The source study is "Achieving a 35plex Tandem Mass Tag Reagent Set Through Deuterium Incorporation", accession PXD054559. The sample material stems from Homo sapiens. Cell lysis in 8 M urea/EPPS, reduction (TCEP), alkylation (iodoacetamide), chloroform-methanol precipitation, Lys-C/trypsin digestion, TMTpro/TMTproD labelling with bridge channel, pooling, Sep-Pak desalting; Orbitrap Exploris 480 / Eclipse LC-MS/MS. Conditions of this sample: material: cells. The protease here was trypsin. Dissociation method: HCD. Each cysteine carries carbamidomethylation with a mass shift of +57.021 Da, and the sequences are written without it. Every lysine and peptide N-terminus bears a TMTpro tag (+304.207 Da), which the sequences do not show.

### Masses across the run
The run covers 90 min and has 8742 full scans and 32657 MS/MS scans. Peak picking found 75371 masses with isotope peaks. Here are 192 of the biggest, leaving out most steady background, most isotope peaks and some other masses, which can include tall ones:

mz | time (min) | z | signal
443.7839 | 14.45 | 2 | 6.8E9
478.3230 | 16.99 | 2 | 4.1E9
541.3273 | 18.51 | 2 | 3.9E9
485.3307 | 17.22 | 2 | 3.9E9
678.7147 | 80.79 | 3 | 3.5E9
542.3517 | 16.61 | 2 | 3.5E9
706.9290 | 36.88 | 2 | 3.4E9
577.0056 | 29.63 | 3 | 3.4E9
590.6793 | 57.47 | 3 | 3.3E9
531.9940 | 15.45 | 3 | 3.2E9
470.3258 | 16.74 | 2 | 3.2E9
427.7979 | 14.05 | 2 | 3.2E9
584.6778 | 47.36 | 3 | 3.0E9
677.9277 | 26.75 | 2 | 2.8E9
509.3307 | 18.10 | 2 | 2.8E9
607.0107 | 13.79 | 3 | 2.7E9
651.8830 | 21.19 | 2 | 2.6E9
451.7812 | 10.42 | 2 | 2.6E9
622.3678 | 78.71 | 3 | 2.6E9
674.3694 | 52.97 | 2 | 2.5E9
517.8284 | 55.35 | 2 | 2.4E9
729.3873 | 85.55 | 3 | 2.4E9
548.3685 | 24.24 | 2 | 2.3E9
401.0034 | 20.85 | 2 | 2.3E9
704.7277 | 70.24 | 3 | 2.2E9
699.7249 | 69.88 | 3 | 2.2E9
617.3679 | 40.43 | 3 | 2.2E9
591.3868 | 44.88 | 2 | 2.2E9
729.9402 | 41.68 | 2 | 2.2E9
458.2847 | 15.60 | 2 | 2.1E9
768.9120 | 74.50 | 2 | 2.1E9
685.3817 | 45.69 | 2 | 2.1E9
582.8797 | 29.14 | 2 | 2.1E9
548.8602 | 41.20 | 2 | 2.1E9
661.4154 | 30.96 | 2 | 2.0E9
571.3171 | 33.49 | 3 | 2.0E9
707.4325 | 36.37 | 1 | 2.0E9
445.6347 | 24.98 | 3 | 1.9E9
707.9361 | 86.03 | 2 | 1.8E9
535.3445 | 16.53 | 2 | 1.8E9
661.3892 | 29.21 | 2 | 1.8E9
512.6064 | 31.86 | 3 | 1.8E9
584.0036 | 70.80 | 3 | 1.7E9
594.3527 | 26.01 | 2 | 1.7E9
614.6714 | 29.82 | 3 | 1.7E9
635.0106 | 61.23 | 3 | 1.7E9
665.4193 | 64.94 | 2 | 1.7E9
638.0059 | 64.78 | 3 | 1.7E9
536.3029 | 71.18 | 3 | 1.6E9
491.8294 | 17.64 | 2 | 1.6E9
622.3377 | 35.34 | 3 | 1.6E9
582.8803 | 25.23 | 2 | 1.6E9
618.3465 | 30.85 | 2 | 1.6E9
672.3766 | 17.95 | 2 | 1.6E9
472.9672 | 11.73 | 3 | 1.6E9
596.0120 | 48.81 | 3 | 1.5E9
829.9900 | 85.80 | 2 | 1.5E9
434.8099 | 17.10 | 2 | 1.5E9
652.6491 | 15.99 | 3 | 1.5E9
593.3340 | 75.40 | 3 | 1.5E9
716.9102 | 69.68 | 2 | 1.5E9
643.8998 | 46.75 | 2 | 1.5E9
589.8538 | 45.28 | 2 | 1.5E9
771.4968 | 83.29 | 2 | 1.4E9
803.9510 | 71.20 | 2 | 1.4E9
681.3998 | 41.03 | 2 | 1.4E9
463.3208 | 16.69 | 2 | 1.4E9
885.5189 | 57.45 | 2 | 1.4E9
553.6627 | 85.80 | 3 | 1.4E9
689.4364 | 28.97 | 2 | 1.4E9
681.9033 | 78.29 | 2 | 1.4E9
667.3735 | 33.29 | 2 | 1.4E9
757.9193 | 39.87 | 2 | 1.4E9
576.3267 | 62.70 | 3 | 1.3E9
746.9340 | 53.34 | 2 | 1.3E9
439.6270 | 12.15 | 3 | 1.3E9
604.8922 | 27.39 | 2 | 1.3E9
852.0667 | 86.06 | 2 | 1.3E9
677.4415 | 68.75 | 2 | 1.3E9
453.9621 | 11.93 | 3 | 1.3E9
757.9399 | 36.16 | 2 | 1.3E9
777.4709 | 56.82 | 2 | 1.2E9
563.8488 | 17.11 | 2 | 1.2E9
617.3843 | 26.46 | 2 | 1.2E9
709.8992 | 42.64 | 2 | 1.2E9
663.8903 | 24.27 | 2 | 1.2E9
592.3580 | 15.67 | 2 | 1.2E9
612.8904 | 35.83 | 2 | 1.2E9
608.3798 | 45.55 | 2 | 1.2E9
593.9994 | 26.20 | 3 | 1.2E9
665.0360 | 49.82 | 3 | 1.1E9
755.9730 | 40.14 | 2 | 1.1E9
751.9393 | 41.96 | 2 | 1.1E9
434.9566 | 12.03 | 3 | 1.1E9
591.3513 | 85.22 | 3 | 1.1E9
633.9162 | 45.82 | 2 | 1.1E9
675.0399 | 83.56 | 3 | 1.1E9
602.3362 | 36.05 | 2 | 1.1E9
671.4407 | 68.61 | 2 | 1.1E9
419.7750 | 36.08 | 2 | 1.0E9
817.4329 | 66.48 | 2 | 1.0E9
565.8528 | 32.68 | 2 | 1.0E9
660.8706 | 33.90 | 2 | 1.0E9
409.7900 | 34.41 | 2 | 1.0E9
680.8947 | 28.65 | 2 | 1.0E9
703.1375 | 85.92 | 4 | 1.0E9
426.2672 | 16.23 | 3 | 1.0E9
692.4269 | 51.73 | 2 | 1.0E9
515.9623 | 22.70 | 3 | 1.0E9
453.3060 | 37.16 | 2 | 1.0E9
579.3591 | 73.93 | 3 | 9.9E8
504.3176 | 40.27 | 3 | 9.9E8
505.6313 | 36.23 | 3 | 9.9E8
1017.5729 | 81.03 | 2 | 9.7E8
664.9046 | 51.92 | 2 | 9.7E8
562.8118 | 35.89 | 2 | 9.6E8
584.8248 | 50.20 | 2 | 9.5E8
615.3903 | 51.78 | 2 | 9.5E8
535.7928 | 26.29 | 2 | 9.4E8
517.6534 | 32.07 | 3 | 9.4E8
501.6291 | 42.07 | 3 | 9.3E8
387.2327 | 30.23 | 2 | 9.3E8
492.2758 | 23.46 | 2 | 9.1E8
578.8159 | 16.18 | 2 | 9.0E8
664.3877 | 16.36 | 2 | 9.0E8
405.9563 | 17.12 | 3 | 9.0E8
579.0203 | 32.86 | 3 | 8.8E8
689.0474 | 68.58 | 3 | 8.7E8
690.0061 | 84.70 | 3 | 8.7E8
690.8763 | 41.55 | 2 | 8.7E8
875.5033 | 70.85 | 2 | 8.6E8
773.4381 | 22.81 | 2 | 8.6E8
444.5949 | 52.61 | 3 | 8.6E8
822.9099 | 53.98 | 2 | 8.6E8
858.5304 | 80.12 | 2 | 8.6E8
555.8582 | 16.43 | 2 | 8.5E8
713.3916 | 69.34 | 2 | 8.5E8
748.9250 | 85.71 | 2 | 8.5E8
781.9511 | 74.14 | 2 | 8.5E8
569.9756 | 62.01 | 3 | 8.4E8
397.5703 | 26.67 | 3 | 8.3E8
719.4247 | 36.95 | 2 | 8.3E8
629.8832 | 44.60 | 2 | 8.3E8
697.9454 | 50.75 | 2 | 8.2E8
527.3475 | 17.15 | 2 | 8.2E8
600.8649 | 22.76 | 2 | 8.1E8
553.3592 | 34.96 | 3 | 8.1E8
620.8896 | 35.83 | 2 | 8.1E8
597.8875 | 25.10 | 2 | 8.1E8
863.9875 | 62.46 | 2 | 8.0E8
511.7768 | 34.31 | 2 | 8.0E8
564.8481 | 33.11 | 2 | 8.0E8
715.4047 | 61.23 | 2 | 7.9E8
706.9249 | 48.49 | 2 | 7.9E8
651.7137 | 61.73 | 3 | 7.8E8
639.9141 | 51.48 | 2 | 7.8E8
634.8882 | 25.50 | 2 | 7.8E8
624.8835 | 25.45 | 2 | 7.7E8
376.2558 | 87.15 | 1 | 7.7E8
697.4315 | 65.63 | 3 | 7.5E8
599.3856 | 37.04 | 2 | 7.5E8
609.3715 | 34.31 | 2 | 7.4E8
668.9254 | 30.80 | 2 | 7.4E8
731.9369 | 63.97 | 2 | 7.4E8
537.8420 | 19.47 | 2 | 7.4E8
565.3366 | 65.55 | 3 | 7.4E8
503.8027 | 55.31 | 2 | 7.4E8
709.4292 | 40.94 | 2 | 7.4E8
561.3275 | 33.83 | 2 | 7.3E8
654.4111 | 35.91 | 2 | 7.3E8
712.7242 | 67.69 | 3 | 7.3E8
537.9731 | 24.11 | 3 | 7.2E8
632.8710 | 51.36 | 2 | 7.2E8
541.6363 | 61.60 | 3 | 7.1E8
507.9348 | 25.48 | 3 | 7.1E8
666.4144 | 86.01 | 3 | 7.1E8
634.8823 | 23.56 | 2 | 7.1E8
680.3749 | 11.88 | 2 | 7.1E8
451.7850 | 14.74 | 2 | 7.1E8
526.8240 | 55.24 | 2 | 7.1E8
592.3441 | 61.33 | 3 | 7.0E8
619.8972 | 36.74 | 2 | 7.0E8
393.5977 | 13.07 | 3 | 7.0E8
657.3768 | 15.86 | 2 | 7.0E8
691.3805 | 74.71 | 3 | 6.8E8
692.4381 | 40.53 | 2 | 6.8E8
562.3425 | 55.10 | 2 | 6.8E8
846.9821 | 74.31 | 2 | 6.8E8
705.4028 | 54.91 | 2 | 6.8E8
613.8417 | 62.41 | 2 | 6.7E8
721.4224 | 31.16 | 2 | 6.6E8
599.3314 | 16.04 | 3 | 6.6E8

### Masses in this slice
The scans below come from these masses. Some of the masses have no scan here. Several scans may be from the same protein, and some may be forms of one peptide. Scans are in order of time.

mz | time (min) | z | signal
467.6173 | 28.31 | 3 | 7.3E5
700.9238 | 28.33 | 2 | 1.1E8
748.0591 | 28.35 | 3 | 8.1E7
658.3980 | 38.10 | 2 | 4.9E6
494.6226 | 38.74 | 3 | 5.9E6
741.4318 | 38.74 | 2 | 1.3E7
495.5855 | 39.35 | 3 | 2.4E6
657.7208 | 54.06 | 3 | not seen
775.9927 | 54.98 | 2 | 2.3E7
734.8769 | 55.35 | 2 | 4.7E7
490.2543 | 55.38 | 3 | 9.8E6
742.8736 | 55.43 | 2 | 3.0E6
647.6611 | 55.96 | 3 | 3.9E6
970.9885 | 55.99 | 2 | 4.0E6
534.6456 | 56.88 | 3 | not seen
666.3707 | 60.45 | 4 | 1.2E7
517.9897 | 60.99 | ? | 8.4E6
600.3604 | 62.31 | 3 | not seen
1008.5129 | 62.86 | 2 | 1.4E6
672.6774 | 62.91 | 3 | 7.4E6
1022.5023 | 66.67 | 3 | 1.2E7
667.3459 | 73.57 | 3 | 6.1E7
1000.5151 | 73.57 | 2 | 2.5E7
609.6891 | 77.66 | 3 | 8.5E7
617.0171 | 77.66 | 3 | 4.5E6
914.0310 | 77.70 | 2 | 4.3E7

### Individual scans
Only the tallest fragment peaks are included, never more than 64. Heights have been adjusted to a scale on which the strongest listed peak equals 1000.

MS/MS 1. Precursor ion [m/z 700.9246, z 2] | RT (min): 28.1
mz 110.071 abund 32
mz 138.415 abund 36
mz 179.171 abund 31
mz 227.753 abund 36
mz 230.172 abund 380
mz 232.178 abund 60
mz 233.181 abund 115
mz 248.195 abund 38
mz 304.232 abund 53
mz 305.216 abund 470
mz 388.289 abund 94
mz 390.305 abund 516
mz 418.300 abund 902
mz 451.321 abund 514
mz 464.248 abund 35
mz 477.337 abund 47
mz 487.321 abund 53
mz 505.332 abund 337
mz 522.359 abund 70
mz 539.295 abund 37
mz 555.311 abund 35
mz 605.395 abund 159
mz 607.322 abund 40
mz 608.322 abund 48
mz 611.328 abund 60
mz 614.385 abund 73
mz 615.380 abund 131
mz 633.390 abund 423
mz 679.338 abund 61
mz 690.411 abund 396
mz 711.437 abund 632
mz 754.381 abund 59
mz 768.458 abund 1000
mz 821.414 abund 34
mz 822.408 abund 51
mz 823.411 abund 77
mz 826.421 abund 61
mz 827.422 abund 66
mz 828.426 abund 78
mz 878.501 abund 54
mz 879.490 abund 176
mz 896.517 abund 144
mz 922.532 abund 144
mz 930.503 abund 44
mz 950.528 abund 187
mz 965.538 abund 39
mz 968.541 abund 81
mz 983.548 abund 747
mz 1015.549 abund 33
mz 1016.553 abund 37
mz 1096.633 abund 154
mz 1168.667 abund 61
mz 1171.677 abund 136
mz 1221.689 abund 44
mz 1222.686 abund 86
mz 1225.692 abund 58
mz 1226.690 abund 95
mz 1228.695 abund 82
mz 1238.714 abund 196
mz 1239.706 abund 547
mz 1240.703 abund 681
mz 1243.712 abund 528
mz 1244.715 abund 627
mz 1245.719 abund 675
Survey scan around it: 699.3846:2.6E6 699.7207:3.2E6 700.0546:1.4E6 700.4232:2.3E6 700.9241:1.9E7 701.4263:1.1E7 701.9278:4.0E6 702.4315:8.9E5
Assigned peaks:
y1: 451.321
y2: 614.385
y3: 711.437
y4: 768.458
y5: 896.517
y6: 983.548
b1: 418.300
b2: 505.332
b3: 633.390
b4: 690.411
b6: 950.528
y5-NH3: 879.490
y6-H2O: 965.538
b2-H2O: 487.321
b3-H2O: 615.380
a1: 390.305
a2: 477.337
a3: 605.395
a6: 922.532
whole tag: 305.216
Best match: ISQGPYK, probability 0.99
From: Transcription elongation factor SPT5 (SUPT5H, O00267)

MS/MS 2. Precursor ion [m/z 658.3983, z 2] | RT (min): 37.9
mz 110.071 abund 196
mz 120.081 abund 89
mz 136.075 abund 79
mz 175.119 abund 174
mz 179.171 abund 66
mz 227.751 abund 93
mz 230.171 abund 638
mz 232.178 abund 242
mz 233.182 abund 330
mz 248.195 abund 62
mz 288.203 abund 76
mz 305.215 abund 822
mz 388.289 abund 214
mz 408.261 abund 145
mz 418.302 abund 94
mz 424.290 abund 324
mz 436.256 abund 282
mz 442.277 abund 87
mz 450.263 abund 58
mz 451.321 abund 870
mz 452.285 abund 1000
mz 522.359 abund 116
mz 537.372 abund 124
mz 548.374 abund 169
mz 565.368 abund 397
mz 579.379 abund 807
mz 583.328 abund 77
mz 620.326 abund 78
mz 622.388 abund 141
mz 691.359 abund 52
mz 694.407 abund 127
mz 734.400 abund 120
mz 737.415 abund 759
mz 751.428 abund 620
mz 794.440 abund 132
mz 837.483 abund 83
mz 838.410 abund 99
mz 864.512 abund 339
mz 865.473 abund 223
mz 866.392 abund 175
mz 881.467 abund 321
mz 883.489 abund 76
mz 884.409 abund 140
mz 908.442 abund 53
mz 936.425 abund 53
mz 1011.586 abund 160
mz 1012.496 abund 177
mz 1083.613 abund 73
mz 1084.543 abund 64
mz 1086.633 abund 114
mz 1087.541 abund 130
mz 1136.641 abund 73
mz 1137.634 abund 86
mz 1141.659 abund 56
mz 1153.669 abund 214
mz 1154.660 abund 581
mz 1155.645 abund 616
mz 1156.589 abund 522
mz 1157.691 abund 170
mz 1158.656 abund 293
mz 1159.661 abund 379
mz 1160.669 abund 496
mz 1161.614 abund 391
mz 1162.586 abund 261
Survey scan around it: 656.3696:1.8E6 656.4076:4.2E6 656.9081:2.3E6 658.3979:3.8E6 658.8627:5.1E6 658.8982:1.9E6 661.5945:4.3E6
Assigned peaks:
y1: 451.321
y2: 522.359
y3: 579.379
y4: 694.407
y5: 751.428
y6: 864.512
b1: 452.285
b2: 565.368
b3: 622.388
b4: 737.415
b5: 794.440
b6: 865.473
y5-NH3: 734.400
a1: 424.290
a2: 537.372
a6: 837.483
imm F: 120.081
whole tag: 305.215
Best match: FIGDGAK, probability 0.99
From: 26S proteasome regulatory subunit 6A (PSMC3, P17980)

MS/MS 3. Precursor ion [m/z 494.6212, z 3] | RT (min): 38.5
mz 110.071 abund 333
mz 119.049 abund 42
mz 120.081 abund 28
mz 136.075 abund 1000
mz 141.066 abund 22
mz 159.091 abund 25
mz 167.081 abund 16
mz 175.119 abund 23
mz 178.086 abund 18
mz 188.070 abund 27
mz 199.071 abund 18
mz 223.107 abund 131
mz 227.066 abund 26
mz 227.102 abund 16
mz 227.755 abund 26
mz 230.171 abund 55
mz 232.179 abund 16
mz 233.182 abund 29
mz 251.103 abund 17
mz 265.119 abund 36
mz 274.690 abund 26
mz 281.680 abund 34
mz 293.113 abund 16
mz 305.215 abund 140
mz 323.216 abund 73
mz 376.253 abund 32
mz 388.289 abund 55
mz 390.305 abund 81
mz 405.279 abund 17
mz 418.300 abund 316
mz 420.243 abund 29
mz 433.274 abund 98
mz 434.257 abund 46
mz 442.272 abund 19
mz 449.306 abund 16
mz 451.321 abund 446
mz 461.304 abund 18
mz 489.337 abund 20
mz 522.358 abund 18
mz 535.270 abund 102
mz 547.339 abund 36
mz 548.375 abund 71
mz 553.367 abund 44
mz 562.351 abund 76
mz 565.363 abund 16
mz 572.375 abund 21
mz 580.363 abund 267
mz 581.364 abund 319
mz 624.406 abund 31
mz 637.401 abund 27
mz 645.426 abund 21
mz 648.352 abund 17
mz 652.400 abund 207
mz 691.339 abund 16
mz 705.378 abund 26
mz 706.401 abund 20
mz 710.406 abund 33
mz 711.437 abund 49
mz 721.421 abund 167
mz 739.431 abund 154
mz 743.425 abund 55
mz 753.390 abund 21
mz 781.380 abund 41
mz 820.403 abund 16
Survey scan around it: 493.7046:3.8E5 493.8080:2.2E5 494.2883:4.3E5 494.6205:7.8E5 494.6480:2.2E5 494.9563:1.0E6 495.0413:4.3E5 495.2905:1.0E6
Assigned peaks:
y1: 451.321
y2: 580.363
y3: 743.425
b1: 418.300
b2: 581.364
b3: 652.400
b4: 739.431
y2-H2O: 562.351
y2-H2O^2+: 281.680
b4-H2O: 721.421
a1: 390.305
a2: 553.367
a3: 624.406
a4: 711.437
int. SY-CO: 223.107
int. SY: 251.103
int. YE-CO: 265.119
int. YE: 293.113
imm Y: 136.075
whole tag: 305.215
Best match: LYASYEK, probability 0.98
From: Ribonucleoside-diphosphate reductase large subunit (RRM1, P23921)

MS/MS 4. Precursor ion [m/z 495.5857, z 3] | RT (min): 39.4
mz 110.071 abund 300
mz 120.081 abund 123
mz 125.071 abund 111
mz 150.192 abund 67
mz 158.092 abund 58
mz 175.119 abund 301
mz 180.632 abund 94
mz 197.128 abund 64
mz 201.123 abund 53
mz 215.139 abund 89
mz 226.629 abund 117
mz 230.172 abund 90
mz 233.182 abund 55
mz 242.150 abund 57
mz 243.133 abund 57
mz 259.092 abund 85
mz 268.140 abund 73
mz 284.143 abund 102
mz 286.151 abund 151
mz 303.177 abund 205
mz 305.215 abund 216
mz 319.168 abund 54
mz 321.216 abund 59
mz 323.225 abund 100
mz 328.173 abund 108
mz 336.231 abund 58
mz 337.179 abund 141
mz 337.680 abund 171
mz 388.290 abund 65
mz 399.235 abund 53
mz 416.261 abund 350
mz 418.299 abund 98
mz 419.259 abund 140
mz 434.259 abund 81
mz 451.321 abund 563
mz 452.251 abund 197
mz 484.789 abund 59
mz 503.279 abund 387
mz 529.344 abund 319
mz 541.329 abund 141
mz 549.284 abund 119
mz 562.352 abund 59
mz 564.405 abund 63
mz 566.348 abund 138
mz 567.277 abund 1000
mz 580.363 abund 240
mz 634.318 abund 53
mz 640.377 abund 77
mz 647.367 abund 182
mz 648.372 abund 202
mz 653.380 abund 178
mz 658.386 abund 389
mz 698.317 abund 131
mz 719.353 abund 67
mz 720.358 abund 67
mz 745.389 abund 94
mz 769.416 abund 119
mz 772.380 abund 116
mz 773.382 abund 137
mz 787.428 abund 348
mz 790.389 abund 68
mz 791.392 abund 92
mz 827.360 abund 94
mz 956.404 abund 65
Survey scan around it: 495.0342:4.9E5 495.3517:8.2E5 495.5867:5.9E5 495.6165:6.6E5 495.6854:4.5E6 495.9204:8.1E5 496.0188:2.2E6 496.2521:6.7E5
Assigned peaks:
y1: 175.119
y2: 303.177
y3: 416.261
y4: 529.344
y5: 658.386
y6: 787.428
b1: 452.251
b2: 567.277
b3: 698.317
b4: 827.360
b5: 956.404
y1-NH3: 158.092
y2-NH3: 286.151
y3-NH3: 399.235
y5-H2O: 640.377
y6-H2O: 769.416
b2-CH4SO: 503.279
b3-CH4SO: 634.318
whole tag: 305.215
Best match: M(+15.99)DMEEIIQR, probability 0.99
From: Polyadenylate-binding protein-interacting protein 1 (PAIP1, Q9H074)

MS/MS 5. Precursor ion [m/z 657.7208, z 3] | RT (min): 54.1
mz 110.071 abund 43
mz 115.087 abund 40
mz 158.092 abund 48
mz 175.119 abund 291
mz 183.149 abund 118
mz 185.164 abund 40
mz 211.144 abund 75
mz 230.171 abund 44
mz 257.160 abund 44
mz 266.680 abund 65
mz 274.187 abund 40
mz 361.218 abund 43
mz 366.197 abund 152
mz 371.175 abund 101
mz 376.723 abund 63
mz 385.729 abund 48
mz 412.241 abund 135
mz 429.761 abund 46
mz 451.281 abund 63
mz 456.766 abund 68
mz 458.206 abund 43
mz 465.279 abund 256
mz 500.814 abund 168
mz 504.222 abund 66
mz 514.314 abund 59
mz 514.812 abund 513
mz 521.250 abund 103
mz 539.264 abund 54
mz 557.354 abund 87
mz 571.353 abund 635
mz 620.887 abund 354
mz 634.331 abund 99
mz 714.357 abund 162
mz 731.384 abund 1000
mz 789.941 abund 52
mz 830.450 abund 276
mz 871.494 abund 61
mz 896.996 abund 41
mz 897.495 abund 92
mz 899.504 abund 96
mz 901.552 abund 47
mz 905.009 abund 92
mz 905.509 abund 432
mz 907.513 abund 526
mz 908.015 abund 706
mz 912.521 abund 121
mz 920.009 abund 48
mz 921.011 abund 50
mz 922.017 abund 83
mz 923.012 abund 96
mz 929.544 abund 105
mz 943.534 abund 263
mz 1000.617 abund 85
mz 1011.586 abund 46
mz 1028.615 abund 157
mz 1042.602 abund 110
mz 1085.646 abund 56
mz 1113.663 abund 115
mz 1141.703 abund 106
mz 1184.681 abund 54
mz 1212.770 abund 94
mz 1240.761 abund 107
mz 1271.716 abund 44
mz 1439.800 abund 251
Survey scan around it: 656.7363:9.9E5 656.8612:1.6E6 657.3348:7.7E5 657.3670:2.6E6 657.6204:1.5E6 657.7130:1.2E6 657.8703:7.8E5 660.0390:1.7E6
Assigned peaks:
y1: 175.119
y2: 274.187
y3: 361.218
y4: 521.250
y5: 634.331
y6: 731.384
y6^2+: 366.197
y7: 830.450
y8: 943.534
y9: 1042.602
y11: 1184.681
y12: 1271.716
y14: 1439.800
b2^2+: 266.680
b6^2+: 429.761
b7: 929.544
b7^2+: 465.279
b8: 1028.615
b8^2+: 514.812
b9: 1141.703
b9^2+: 571.353
b10: 1240.761
b10^2+: 620.887
y1-NH3: 158.092
y2-NH3: 257.160
y4-NH3: 504.222
y6-NH3: 714.357
y15-NH3^2+: 789.941
b5-NH3^2+: 385.729
b7-NH3: 912.521
b7-NH3^2+: 456.766
b8-NH3: 1011.586
a7: 901.552
a8: 1000.617
a10: 1212.770
int. PL-CO: 183.149
int. PL: 211.144
int. PLC: 371.175
int. PLCS: 458.206
Best match: ARPASAAVLVPLCSVR, probability 0.99
From: Mitochondrial coenzyme A diphosphatase NUDT8 (NUDT8, Q8WV74)

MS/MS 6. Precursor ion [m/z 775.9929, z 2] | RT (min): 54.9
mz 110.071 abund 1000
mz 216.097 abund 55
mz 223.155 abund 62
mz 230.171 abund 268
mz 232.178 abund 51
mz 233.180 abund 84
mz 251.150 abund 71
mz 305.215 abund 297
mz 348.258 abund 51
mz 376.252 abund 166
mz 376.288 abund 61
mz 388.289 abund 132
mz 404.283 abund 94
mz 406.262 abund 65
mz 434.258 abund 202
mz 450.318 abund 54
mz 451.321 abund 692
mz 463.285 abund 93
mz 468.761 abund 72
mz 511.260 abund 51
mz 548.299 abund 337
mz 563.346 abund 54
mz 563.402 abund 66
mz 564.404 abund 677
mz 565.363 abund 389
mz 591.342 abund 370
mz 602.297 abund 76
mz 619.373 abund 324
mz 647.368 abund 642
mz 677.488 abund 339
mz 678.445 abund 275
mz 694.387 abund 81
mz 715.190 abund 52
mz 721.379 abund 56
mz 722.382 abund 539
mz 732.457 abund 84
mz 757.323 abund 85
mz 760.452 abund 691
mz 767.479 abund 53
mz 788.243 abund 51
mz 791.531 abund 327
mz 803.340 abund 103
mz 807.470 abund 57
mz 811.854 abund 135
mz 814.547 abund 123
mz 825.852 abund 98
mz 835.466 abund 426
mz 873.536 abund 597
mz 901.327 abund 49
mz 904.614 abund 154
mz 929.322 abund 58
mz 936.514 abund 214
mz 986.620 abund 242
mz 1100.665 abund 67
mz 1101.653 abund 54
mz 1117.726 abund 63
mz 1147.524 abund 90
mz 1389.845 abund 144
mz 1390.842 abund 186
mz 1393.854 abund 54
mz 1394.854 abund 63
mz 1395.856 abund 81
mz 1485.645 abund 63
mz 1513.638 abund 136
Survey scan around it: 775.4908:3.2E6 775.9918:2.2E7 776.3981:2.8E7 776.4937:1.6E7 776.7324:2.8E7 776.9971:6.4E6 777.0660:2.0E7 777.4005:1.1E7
Assigned peaks:
y1: 451.321
y2: 565.363
y3: 678.445
y4: 791.531
y5: 904.614
y7: 1117.726
b1: 434.258
b2: 548.299
b3: 647.368
b4: 760.452
b5: 873.536
b6: 986.620
b7: 1100.665
a1: 406.262
a3: 619.373
a4: 732.457
parent-NH3^2+: 767.479
whole tag: 305.215
Best match: ENVILINK, probability 0.99
From: Large subunit GTPase 1 homolog (LSG1, Q9H089)

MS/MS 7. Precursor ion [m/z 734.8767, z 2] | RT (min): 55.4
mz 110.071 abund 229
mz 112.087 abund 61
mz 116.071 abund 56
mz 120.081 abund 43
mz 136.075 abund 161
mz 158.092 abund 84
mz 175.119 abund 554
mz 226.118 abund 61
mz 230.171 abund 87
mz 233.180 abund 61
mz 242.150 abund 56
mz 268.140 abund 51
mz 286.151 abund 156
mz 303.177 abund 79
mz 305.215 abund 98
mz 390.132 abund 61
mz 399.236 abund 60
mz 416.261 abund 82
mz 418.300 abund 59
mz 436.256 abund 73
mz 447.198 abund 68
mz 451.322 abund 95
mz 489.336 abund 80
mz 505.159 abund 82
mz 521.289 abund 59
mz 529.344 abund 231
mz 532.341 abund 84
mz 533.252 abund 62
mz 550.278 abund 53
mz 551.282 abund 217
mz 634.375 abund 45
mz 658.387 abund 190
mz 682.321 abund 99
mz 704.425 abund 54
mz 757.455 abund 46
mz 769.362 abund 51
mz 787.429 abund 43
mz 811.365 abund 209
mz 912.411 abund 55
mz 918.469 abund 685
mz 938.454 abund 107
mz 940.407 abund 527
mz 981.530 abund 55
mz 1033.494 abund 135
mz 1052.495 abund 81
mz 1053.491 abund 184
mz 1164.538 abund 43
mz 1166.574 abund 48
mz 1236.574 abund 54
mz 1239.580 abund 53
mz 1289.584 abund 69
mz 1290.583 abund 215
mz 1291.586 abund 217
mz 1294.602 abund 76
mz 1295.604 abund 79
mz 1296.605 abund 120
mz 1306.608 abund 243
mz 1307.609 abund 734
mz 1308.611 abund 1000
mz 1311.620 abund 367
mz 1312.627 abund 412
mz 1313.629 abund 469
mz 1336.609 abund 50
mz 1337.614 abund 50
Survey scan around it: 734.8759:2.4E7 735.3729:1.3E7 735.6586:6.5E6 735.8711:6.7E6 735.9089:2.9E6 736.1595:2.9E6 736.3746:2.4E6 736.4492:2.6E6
Against scan 4, this peptide measures about 16.00 Da lighter. Recurring here: scan 4's y1, y2, y3, y4, y5 and y6. Shifted by that mass: scan 4's b1 to 436.256, b2 to 551.282, b3 to 682.321, b4 to 811.365, b5 to 940.407.
Assigned peaks:
y1: 175.119
y2: 303.177
y3: 416.261
y4: 529.344
y5: 658.387
y6: 787.429
y7: 918.469
y8: 1033.494
b1: 436.256
b2: 551.282
b3: 682.321
b4: 811.365
b5: 940.407
b6: 1053.491
b7: 1166.574
y1-NH3: 158.092
y2-NH3: 286.151
y3-NH3: 399.236
a5: 912.411
int. MEE: 390.132
int. DMEE: 505.159
imm R-NH3: 112.087
whole tag: 305.215
Best match: MDMEEIIQR, probability 0.99
From: Polyadenylate-binding protein-interacting protein 1 (PAIP1, Q9H074)

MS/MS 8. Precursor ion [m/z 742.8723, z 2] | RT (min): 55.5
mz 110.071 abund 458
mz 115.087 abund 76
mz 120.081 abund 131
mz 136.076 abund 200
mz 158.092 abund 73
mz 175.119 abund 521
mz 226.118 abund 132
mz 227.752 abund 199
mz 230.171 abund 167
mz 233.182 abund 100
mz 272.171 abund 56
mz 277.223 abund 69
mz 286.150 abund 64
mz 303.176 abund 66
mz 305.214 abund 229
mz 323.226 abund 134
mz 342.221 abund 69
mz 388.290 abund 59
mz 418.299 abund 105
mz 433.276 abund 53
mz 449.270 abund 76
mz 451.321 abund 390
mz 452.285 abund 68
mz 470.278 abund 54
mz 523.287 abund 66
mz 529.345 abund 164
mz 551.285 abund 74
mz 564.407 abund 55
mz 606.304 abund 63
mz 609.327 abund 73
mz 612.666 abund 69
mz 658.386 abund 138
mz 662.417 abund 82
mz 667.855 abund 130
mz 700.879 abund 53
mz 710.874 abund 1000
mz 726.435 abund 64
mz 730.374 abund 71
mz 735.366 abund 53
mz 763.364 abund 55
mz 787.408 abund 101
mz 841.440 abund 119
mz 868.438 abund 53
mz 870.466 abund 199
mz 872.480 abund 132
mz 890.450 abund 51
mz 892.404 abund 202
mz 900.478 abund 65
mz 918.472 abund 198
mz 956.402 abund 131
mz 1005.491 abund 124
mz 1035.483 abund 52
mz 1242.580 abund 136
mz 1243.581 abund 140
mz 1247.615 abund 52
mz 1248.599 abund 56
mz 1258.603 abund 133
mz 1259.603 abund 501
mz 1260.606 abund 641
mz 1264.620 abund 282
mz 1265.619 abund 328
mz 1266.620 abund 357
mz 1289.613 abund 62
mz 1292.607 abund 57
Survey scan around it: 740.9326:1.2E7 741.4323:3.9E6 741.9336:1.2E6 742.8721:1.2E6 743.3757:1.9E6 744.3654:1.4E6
Same neutral mass as scan 4, at another charge, but 16 min later. Shared peaks include scan 4's b5, y1, y2, y4 and y5.
Assigned peaks:
y1: 175.119
y2: 303.176
y4: 529.345
y5: 658.386
y7: 918.472
b5: 956.402
y1-NH3: 158.092
y2-NH3: 286.150
b4-CH4SO: 763.364
b5-CH4SO: 892.404
b6-CH4SO: 1005.491
b8-H2O: 1292.607
parent-CH4SO^2+: 710.874
whole tag: 305.214
Best match: M(+15.99)DMEEIIQR, probability 0.75 / MDM(+15.99)EEIIQR, probability 0.15
Too few site-determining ions to place the modification firmly.
From: Polyadenylate-binding protein-interacting protein 1 (PAIP1, Q9H074)

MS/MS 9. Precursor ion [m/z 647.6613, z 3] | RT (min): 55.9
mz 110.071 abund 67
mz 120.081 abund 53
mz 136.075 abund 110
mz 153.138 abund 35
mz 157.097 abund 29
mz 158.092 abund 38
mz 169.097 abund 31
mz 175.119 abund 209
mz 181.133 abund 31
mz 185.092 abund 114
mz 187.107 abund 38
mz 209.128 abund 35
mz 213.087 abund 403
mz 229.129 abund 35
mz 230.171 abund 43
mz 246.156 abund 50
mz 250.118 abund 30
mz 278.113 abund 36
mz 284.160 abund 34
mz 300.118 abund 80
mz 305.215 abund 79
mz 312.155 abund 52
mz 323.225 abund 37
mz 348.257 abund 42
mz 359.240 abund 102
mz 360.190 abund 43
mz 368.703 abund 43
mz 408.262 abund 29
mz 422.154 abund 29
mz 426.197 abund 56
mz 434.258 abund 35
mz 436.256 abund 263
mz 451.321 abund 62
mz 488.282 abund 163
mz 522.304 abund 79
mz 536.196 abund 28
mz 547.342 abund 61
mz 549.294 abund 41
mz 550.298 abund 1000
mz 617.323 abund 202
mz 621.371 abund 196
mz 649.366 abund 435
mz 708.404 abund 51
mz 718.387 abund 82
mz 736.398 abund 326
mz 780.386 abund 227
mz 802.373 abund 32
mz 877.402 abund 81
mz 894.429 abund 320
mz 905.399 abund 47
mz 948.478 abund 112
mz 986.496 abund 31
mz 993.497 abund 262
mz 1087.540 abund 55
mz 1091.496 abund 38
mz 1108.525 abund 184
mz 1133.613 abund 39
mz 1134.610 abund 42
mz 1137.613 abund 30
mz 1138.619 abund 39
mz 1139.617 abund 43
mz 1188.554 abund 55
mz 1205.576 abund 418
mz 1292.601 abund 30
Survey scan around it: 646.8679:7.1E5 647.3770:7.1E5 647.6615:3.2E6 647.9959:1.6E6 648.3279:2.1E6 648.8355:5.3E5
Assigned peaks:
y1: 175.119
y2: 246.156
y3: 359.240
y4: 488.282
y5: 617.323
y6: 780.386
y7: 894.429
y8: 993.497
y9: 1108.525
y10: 1205.576
y11: 1292.601
b1: 436.256
b2: 550.298
b3: 649.366
b4: 736.398
b6: 948.478
y1-NH3: 158.092
y2-NH3: 229.129
y7-NH3: 877.402
y9-NH3: 1091.496
y10-NH3: 1188.554
b4-H2O: 718.387
a1: 408.262
a2: 522.304
a3: 621.371
a4: 708.404
int. SP-CO: 157.097
int. VS-H2O: 169.097
int. SP: 185.092
int. VS: 187.107
int. PD: 213.087
int. NY-CO: 250.118
int. NY: 278.113
int. VSP: 284.160
int. SPD: 300.118
int. PDV: 312.155
int. YEE: 422.154
int. PDVN: 426.197
int. NYEE: 536.196
imm Y: 136.075
whole tag: 305.215
Best match: MNVSPDVNYEELAR, probability 0.99
From: 26S proteasome regulatory subunit 6A (PSMC3, P17980)

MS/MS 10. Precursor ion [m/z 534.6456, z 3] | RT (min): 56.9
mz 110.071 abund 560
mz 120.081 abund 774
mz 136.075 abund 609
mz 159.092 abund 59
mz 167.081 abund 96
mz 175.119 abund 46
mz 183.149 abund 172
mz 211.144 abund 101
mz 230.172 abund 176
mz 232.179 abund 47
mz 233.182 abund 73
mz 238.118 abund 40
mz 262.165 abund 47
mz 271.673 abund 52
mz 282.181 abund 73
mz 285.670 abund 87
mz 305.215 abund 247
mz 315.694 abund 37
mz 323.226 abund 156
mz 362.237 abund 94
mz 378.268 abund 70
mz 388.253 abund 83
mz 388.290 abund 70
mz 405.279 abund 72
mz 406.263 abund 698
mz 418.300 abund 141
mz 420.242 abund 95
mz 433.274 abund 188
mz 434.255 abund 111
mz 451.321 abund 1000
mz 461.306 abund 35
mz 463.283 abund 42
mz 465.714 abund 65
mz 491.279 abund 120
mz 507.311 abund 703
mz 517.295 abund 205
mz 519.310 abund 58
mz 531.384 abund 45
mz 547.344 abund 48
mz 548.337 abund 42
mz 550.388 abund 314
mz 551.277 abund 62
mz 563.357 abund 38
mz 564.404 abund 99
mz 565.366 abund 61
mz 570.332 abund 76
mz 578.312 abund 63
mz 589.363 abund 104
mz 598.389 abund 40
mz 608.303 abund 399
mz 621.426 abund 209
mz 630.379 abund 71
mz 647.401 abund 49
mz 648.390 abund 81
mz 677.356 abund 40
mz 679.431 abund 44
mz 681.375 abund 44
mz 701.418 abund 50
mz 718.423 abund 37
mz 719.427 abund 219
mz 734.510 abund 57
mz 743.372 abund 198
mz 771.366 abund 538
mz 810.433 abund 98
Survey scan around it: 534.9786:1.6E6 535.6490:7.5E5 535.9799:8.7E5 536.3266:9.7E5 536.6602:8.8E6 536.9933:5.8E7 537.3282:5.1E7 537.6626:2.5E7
Assigned peaks:
y1: 451.321
y2: 550.388
y3: 621.426
y4: 734.510
b1: 420.242
b2: 551.277
b3: 608.303
b4: 771.366
a4: 743.372
int. PLA: 282.181
imm Y: 136.075
whole tag: 305.215
Best match: DMGYPLAVK, probability 0.99
From: Ubiquitin carboxyl-terminal hydrolase 13 (USP13, Q92995)

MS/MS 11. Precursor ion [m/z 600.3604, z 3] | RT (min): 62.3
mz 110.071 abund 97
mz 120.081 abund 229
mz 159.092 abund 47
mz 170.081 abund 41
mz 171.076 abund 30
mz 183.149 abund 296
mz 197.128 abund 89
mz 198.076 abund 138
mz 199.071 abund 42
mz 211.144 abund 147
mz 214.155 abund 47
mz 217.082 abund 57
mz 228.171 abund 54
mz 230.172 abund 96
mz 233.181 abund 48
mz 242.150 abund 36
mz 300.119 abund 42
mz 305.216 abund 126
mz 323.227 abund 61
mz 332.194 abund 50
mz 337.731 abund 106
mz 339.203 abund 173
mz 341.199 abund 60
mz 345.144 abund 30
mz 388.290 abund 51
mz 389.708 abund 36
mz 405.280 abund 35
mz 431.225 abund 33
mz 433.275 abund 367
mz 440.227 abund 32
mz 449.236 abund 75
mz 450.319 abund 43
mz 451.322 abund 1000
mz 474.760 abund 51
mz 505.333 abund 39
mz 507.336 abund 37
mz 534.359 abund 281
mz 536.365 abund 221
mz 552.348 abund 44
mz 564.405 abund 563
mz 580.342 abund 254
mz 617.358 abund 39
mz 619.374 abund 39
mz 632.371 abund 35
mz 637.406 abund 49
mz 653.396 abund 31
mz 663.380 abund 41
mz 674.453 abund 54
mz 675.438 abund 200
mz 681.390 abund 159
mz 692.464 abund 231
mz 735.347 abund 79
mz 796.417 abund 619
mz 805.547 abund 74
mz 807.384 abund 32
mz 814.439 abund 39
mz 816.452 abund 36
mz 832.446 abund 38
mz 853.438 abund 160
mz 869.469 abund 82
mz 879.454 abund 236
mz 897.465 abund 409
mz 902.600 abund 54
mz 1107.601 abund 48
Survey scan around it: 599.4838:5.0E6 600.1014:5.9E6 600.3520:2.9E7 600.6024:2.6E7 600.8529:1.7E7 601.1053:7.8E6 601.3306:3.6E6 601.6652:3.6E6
Assigned peaks:
y1: 451.322
y2: 564.405
y3: 692.464
y4: 805.547
y5: 902.600
b1: 433.275
b2: 580.342
b3: 681.390
b4: 796.417
b5: 897.465
b7: 1107.601
y3-H2O: 674.453
y3-NH3: 675.438
b3-H2O: 663.380
b5-H2O: 879.454
a1: 405.280
a2: 552.348
a3: 653.396
a5: 869.469
int. PL-CO: 183.149
int. TD-H2O: 199.071
int. PL: 211.144
int. LQ-CO: 214.155
int. TD: 217.082
int. LQ: 242.150
int. PLQ: 339.203
imm F: 120.081
whole tag: 305.216
Best match: QFTDTPLQIK, probability 0.90
From: Transcription elongation factor SPT5 (SUPT5H, O00267)

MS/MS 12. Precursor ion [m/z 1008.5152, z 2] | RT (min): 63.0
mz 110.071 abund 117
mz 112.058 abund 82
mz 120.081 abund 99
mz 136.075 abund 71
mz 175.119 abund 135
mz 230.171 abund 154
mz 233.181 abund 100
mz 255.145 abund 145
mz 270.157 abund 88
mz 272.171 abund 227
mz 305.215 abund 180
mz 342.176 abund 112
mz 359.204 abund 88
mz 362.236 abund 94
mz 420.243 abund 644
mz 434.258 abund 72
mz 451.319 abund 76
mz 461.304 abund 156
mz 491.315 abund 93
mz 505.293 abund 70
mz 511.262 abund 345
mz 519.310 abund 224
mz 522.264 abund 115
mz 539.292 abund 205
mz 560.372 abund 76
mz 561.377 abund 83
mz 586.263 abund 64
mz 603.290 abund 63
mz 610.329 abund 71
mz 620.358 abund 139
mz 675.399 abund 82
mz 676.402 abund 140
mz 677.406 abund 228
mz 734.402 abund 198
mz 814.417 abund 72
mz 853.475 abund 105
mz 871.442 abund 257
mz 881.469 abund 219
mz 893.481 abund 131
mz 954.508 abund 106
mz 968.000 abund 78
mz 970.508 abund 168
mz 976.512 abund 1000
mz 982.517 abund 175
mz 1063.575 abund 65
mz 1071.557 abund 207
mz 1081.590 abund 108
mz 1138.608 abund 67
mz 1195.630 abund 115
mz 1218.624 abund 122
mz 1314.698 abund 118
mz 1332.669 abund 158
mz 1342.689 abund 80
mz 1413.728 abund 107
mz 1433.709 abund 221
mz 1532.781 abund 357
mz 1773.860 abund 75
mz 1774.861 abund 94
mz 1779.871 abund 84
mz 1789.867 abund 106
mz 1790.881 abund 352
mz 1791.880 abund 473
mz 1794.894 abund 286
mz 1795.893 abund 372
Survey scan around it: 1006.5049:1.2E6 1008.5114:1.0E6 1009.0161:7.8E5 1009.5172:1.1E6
Assigned peaks:
y1: 175.119
y2: 272.171
y3: 359.204
y5: 603.290
b1: 420.243
b2: 519.310
b3: 620.358
b4: 734.402
b5: 881.469
b6: 982.517
b7: 1081.590
b8: 1138.608
b9: 1195.630
b10: 1342.689
b11: 1413.728
y2-NH3: 255.145
y3-NH3: 342.176
y5-CH4SO: 539.292
y5-NH3: 586.263
y6-CH4SO: 610.329
y8-CH4SO: 814.417
y9-CH4SO: 871.442
y10-CH4SO: 970.508
y11-CH4SO: 1071.557
y12-CH4SO: 1218.624
y13-CH4SO: 1332.669
y14-CH4SO: 1433.709
y15-CH4SO: 1532.781
b7-H2O: 1063.575
a2: 491.315
a5: 853.475
a10: 1314.698
parent-CH4SO^2+: 976.512
imm F: 120.081
whole tag: 305.215
Best match: DVTNFTVGGFAPM(+15.99)SPR, probability 0.99
From: Transcription elongation factor SPT5 (SUPT5H, O00267)

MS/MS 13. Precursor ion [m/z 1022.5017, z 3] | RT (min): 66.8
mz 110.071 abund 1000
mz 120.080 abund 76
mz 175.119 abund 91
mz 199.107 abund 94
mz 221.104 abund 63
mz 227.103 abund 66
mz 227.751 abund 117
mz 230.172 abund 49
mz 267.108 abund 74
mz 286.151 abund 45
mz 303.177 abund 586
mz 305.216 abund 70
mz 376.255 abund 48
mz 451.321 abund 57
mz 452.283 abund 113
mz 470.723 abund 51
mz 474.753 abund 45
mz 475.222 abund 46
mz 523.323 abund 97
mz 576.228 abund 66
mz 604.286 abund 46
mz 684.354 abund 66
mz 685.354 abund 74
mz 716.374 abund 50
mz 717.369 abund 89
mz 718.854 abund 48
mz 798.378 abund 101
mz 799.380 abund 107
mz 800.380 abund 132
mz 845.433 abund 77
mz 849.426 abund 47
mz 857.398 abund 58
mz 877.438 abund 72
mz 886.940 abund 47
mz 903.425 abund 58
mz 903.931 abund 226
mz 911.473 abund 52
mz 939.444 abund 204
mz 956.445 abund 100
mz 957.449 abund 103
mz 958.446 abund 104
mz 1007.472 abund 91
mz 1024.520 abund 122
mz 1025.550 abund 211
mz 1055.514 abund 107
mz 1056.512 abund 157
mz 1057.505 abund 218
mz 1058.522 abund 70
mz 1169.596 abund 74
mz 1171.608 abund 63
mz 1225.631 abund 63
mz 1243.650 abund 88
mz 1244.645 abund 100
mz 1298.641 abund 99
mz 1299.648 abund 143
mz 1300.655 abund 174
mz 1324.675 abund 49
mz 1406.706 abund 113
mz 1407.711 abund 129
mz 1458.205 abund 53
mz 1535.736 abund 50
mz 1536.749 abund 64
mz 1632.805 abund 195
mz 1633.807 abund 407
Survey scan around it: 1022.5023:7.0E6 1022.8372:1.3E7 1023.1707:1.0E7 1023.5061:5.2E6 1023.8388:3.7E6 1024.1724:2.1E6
Assigned peaks:
y1: 175.119
y2: 303.177
y4: 475.222
y6: 716.374
y7: 845.433
y11: 1243.650
y12: 1406.706
y13: 1535.736
y14: 1632.805
b1: 452.283
b2: 523.323
b10^2+: 717.369
b21^2+: 1324.675
y2-NH3: 286.151
y10-NH3: 1169.596
y11-H2O: 1225.631
y23-H2O^2+: 1298.641
b13-NH3^2+: 903.425
imm H: 110.071
imm F: 120.080
whole tag: 305.216
y11 13C: 1244.645
y12 13C: 1407.711
y13 13C: 1536.749
Best match: FACNGTVIEHPEYGEVIQ(+0.98)LQGDQR, probability 0.70 / FACN(+0.98)GTVIEHPEYGEVIQLQGDQR, probability 0.10
Too few site-determining ions to place the modification firmly.
From: Eukaryotic translation initiation factor 1b (EIF1B, O60739) (or a close relative)

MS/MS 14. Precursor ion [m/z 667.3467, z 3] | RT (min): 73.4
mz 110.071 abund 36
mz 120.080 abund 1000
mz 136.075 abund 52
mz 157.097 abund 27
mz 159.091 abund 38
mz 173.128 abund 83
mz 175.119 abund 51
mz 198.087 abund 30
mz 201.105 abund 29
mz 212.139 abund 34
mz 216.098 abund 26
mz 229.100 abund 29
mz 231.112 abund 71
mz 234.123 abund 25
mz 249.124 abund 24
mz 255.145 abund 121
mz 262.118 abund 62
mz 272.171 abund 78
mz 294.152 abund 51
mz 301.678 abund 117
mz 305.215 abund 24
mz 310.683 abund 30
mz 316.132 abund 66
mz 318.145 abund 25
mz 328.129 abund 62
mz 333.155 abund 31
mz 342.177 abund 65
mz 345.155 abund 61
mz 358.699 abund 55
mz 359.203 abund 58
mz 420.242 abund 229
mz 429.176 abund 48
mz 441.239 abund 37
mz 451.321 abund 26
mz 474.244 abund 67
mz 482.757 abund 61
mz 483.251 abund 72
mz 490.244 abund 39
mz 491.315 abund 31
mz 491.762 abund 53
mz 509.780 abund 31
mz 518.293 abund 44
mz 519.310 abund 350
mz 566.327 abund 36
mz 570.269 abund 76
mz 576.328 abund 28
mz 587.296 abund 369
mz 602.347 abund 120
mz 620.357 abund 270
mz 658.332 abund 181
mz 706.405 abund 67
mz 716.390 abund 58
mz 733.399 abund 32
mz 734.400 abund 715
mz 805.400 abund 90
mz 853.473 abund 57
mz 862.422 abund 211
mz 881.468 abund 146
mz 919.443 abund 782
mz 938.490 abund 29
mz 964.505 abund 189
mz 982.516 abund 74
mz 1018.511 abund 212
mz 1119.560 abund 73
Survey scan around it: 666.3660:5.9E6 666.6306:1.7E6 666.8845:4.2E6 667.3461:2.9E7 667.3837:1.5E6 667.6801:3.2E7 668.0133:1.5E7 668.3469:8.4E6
Relative to scan 12, the neutral mass is about 16.00 Da lighter. The peaks in common include that scan's b2, b3, b4, b5, b6, y1, y2 and y3. Shifted by that mass: that scan's y5 to 587.296.
Assigned peaks:
y1: 175.119
y2: 272.171
y3: 359.203
y4: 490.244
y5: 587.296
y5^2+: 294.152
y6: 658.332
y7: 805.400
y8: 862.422
y9: 919.443
y10: 1018.511
y11: 1119.560
b1: 420.242
b2: 519.310
b3: 620.357
b4: 734.400
b5: 881.468
b6: 982.516
y2-NH3: 255.145
y3-NH3: 342.177
y5-NH3: 570.269
b3-H2O: 602.347
b4-H2O: 716.390
b6-H2O: 964.505
a2: 491.315
a4: 706.405
a5: 853.473
int. VG: 157.097
int. TN-H2O: 198.087
int. PM-CO: 201.105
int. TN: 216.098
int. PM: 229.100
int. FT-H2O: 231.112
int. NF-CO: 234.123
int. FT: 249.124
int. NF: 262.118
int. PMS: 316.132
int. GGFA: 333.155
imm F: 120.080
whole tag: 305.215
Best match: DVTNFTVGGFAPMSPR, probability 0.99
From: Transcription elongation factor SPT5 (SUPT5H, O00267)

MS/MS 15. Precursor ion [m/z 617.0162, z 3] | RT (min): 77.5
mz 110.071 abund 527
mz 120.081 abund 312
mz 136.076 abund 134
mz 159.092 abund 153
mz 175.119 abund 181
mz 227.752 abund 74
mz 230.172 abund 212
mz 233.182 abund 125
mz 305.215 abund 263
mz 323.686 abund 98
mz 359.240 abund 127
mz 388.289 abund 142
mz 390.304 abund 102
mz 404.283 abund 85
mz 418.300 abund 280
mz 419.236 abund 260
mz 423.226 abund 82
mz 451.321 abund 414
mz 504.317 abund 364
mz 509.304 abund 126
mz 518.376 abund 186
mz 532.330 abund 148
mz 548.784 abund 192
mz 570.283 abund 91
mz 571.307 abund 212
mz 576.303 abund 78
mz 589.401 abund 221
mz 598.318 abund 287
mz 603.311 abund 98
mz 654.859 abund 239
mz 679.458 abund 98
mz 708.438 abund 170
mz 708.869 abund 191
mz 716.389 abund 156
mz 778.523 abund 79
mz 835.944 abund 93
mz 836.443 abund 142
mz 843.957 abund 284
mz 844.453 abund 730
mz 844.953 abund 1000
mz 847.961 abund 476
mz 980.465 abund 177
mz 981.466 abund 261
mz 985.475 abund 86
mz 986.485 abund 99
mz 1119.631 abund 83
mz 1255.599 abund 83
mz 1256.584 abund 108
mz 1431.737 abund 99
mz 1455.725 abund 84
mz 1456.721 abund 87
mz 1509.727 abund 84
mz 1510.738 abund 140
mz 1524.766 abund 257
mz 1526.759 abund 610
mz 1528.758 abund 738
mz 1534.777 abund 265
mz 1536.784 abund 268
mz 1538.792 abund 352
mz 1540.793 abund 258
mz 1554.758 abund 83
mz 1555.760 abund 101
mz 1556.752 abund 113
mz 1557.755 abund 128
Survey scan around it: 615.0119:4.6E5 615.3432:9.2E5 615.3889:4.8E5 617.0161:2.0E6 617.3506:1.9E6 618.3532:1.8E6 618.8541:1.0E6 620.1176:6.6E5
Assigned peaks:
y1: 451.321
y3: 708.438
y4^2+: 423.226
y10: 1431.737
b1: 418.300
a1: 390.304
imm W: 159.092
whole tag: 305.215
Best match: LTGSVLEDAWK with a sodium ion in place of a proton (+21.982 Da) (unlocalised), probability 0.25
From: Polyadenylate-binding protein-interacting protein 1 (PAIP1, Q9H074), if the peptide is right

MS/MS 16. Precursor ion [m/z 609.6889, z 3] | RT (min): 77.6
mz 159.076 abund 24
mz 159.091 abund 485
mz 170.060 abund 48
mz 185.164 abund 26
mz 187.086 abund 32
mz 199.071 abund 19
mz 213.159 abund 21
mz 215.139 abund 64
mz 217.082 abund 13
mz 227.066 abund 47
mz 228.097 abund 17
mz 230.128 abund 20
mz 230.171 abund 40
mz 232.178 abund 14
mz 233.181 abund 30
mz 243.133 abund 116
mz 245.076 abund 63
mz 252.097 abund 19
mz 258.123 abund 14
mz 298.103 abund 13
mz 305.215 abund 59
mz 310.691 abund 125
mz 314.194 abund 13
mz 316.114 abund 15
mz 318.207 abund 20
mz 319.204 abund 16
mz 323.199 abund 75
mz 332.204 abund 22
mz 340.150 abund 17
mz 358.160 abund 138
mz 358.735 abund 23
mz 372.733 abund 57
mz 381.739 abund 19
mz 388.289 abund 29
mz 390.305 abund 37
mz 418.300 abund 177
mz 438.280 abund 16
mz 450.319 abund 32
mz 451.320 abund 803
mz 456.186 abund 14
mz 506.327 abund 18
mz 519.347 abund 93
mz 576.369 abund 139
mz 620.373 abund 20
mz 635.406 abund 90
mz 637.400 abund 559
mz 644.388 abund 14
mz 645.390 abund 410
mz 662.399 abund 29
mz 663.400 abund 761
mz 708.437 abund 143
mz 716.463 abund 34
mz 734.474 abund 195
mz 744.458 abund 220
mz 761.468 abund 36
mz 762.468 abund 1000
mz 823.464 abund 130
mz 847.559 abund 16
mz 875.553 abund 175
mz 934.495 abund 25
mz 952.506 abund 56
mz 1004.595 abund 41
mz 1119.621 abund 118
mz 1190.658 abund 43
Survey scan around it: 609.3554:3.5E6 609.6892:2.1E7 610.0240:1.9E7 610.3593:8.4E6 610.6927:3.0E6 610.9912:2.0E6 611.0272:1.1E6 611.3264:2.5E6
Assigned peaks:
y1: 451.320
y2: 637.400
y2^2+: 319.204
y3: 708.437
y4: 823.464
y5: 952.506
b1: 418.300
b2: 519.347
b3: 576.369
b4: 663.400
b5: 762.468
b6: 875.553
b7: 1004.595
b8: 1119.621
b9: 1190.658
y2-NH3: 620.373
y2-NH3^2+: 310.691
y5-H2O: 934.495
b4-H2O: 645.390
b5-H2O: 744.458
a1: 390.305
a4: 635.406
a5: 734.474
a6: 847.559
int. TG: 159.076
int. VL-CO: 185.164
int. VL: 213.159
int. LE-CO: 215.139
int. ED-CO: 217.082
int. ED-H2O: 227.066
int. AW-CO: 230.128
int. LE: 243.133
int. ED: 245.076
int. AW: 258.123
int. EDA-H2O: 298.103
int. EDA: 316.114
int. LED-H2O: 340.150
int. LED: 358.160
imm W: 159.091
whole tag: 305.215
Best match: LTGSVLEDAWK, probability 0.99
From: Polyadenylate-binding protein-interacting protein 1 (PAIP1, Q9H074)

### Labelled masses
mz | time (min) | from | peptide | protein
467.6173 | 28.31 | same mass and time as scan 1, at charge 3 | ISQGPYK | SUPT5H
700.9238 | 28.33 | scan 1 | ISQGPYK | SUPT5H
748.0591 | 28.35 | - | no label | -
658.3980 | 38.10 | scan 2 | FIGDGAK | PSMC3
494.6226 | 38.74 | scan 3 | LYASYEK | RRM1
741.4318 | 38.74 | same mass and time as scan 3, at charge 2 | LYASYEK | RRM1
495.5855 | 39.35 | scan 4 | M(+15.99)DMEEIIQR | PAIP1
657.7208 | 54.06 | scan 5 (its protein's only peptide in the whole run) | ARPASAAVLVPLCSVR | NUDT8 (rests on one peptide)
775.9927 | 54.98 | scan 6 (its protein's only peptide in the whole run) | ENVILINK | LSG1 (rests on one peptide)
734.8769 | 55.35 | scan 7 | MDMEEIIQR | PAIP1
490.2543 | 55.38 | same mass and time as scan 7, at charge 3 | MDMEEIIQR | PAIP1
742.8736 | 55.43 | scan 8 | M(+15.99)DMEEIIQR (site uncertain) | PAIP1
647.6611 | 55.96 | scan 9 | MNVSPDVNYEELAR | PSMC3
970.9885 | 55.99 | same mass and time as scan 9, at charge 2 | MNVSPDVNYEELAR | PSMC3
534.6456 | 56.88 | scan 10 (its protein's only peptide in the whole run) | DMGYPLAVK | USP13 (rests on one peptide)
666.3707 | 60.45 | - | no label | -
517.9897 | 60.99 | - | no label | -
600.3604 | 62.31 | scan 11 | QFTDTPLQIK | SUPT5H
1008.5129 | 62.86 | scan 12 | DVTNFTVGGFAPM(+15.99)SPR | SUPT5H
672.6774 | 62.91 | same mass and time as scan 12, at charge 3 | DVTNFTVGGFAPM(+15.99)SPR | SUPT5H
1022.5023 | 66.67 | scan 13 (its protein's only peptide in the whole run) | FACNGTVIEHPEYGEVIQ(+0.98)LQGDQR (site uncertain) | EIF1B (or a close relative) (rests on one peptide)
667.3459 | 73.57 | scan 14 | DVTNFTVGGFAPMSPR | SUPT5H
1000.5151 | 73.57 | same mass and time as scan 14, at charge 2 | DVTNFTVGGFAPMSPR | SUPT5H
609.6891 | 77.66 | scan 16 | LTGSVLEDAWK | PAIP1
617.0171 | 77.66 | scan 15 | LTGSVLEDAWK, carrying a sodium ion in place of a proton (+21.982 Da) at an undetermined site (only a guess) | PAIP1, if the peptide is right
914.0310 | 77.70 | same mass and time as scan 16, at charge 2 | LTGSVLEDAWK | PAIP1

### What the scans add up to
- Scans 1, 11, 12 and 14: 3 peptides of Transcription elongation factor SPT5 (SUPT5H, O00267). These scans cover residues 204-213, 653-668 and 712-718 of its 1087 residues.
- Scans 2 and 9: 2 peptides of 26S proteasome regulatory subunit 6A (PSMC3, P17980). These scans cover residues 260-266 and 373-386 of its 439 residues.
- Scans 4, 7, 8 and 16: 2 peptides of Polyadenylate-binding protein-interacting protein 1 (PAIP1, Q9H074). These scans cover residues 325-335 and 340-348 of its 479 residues. Scan 15 may belong here too.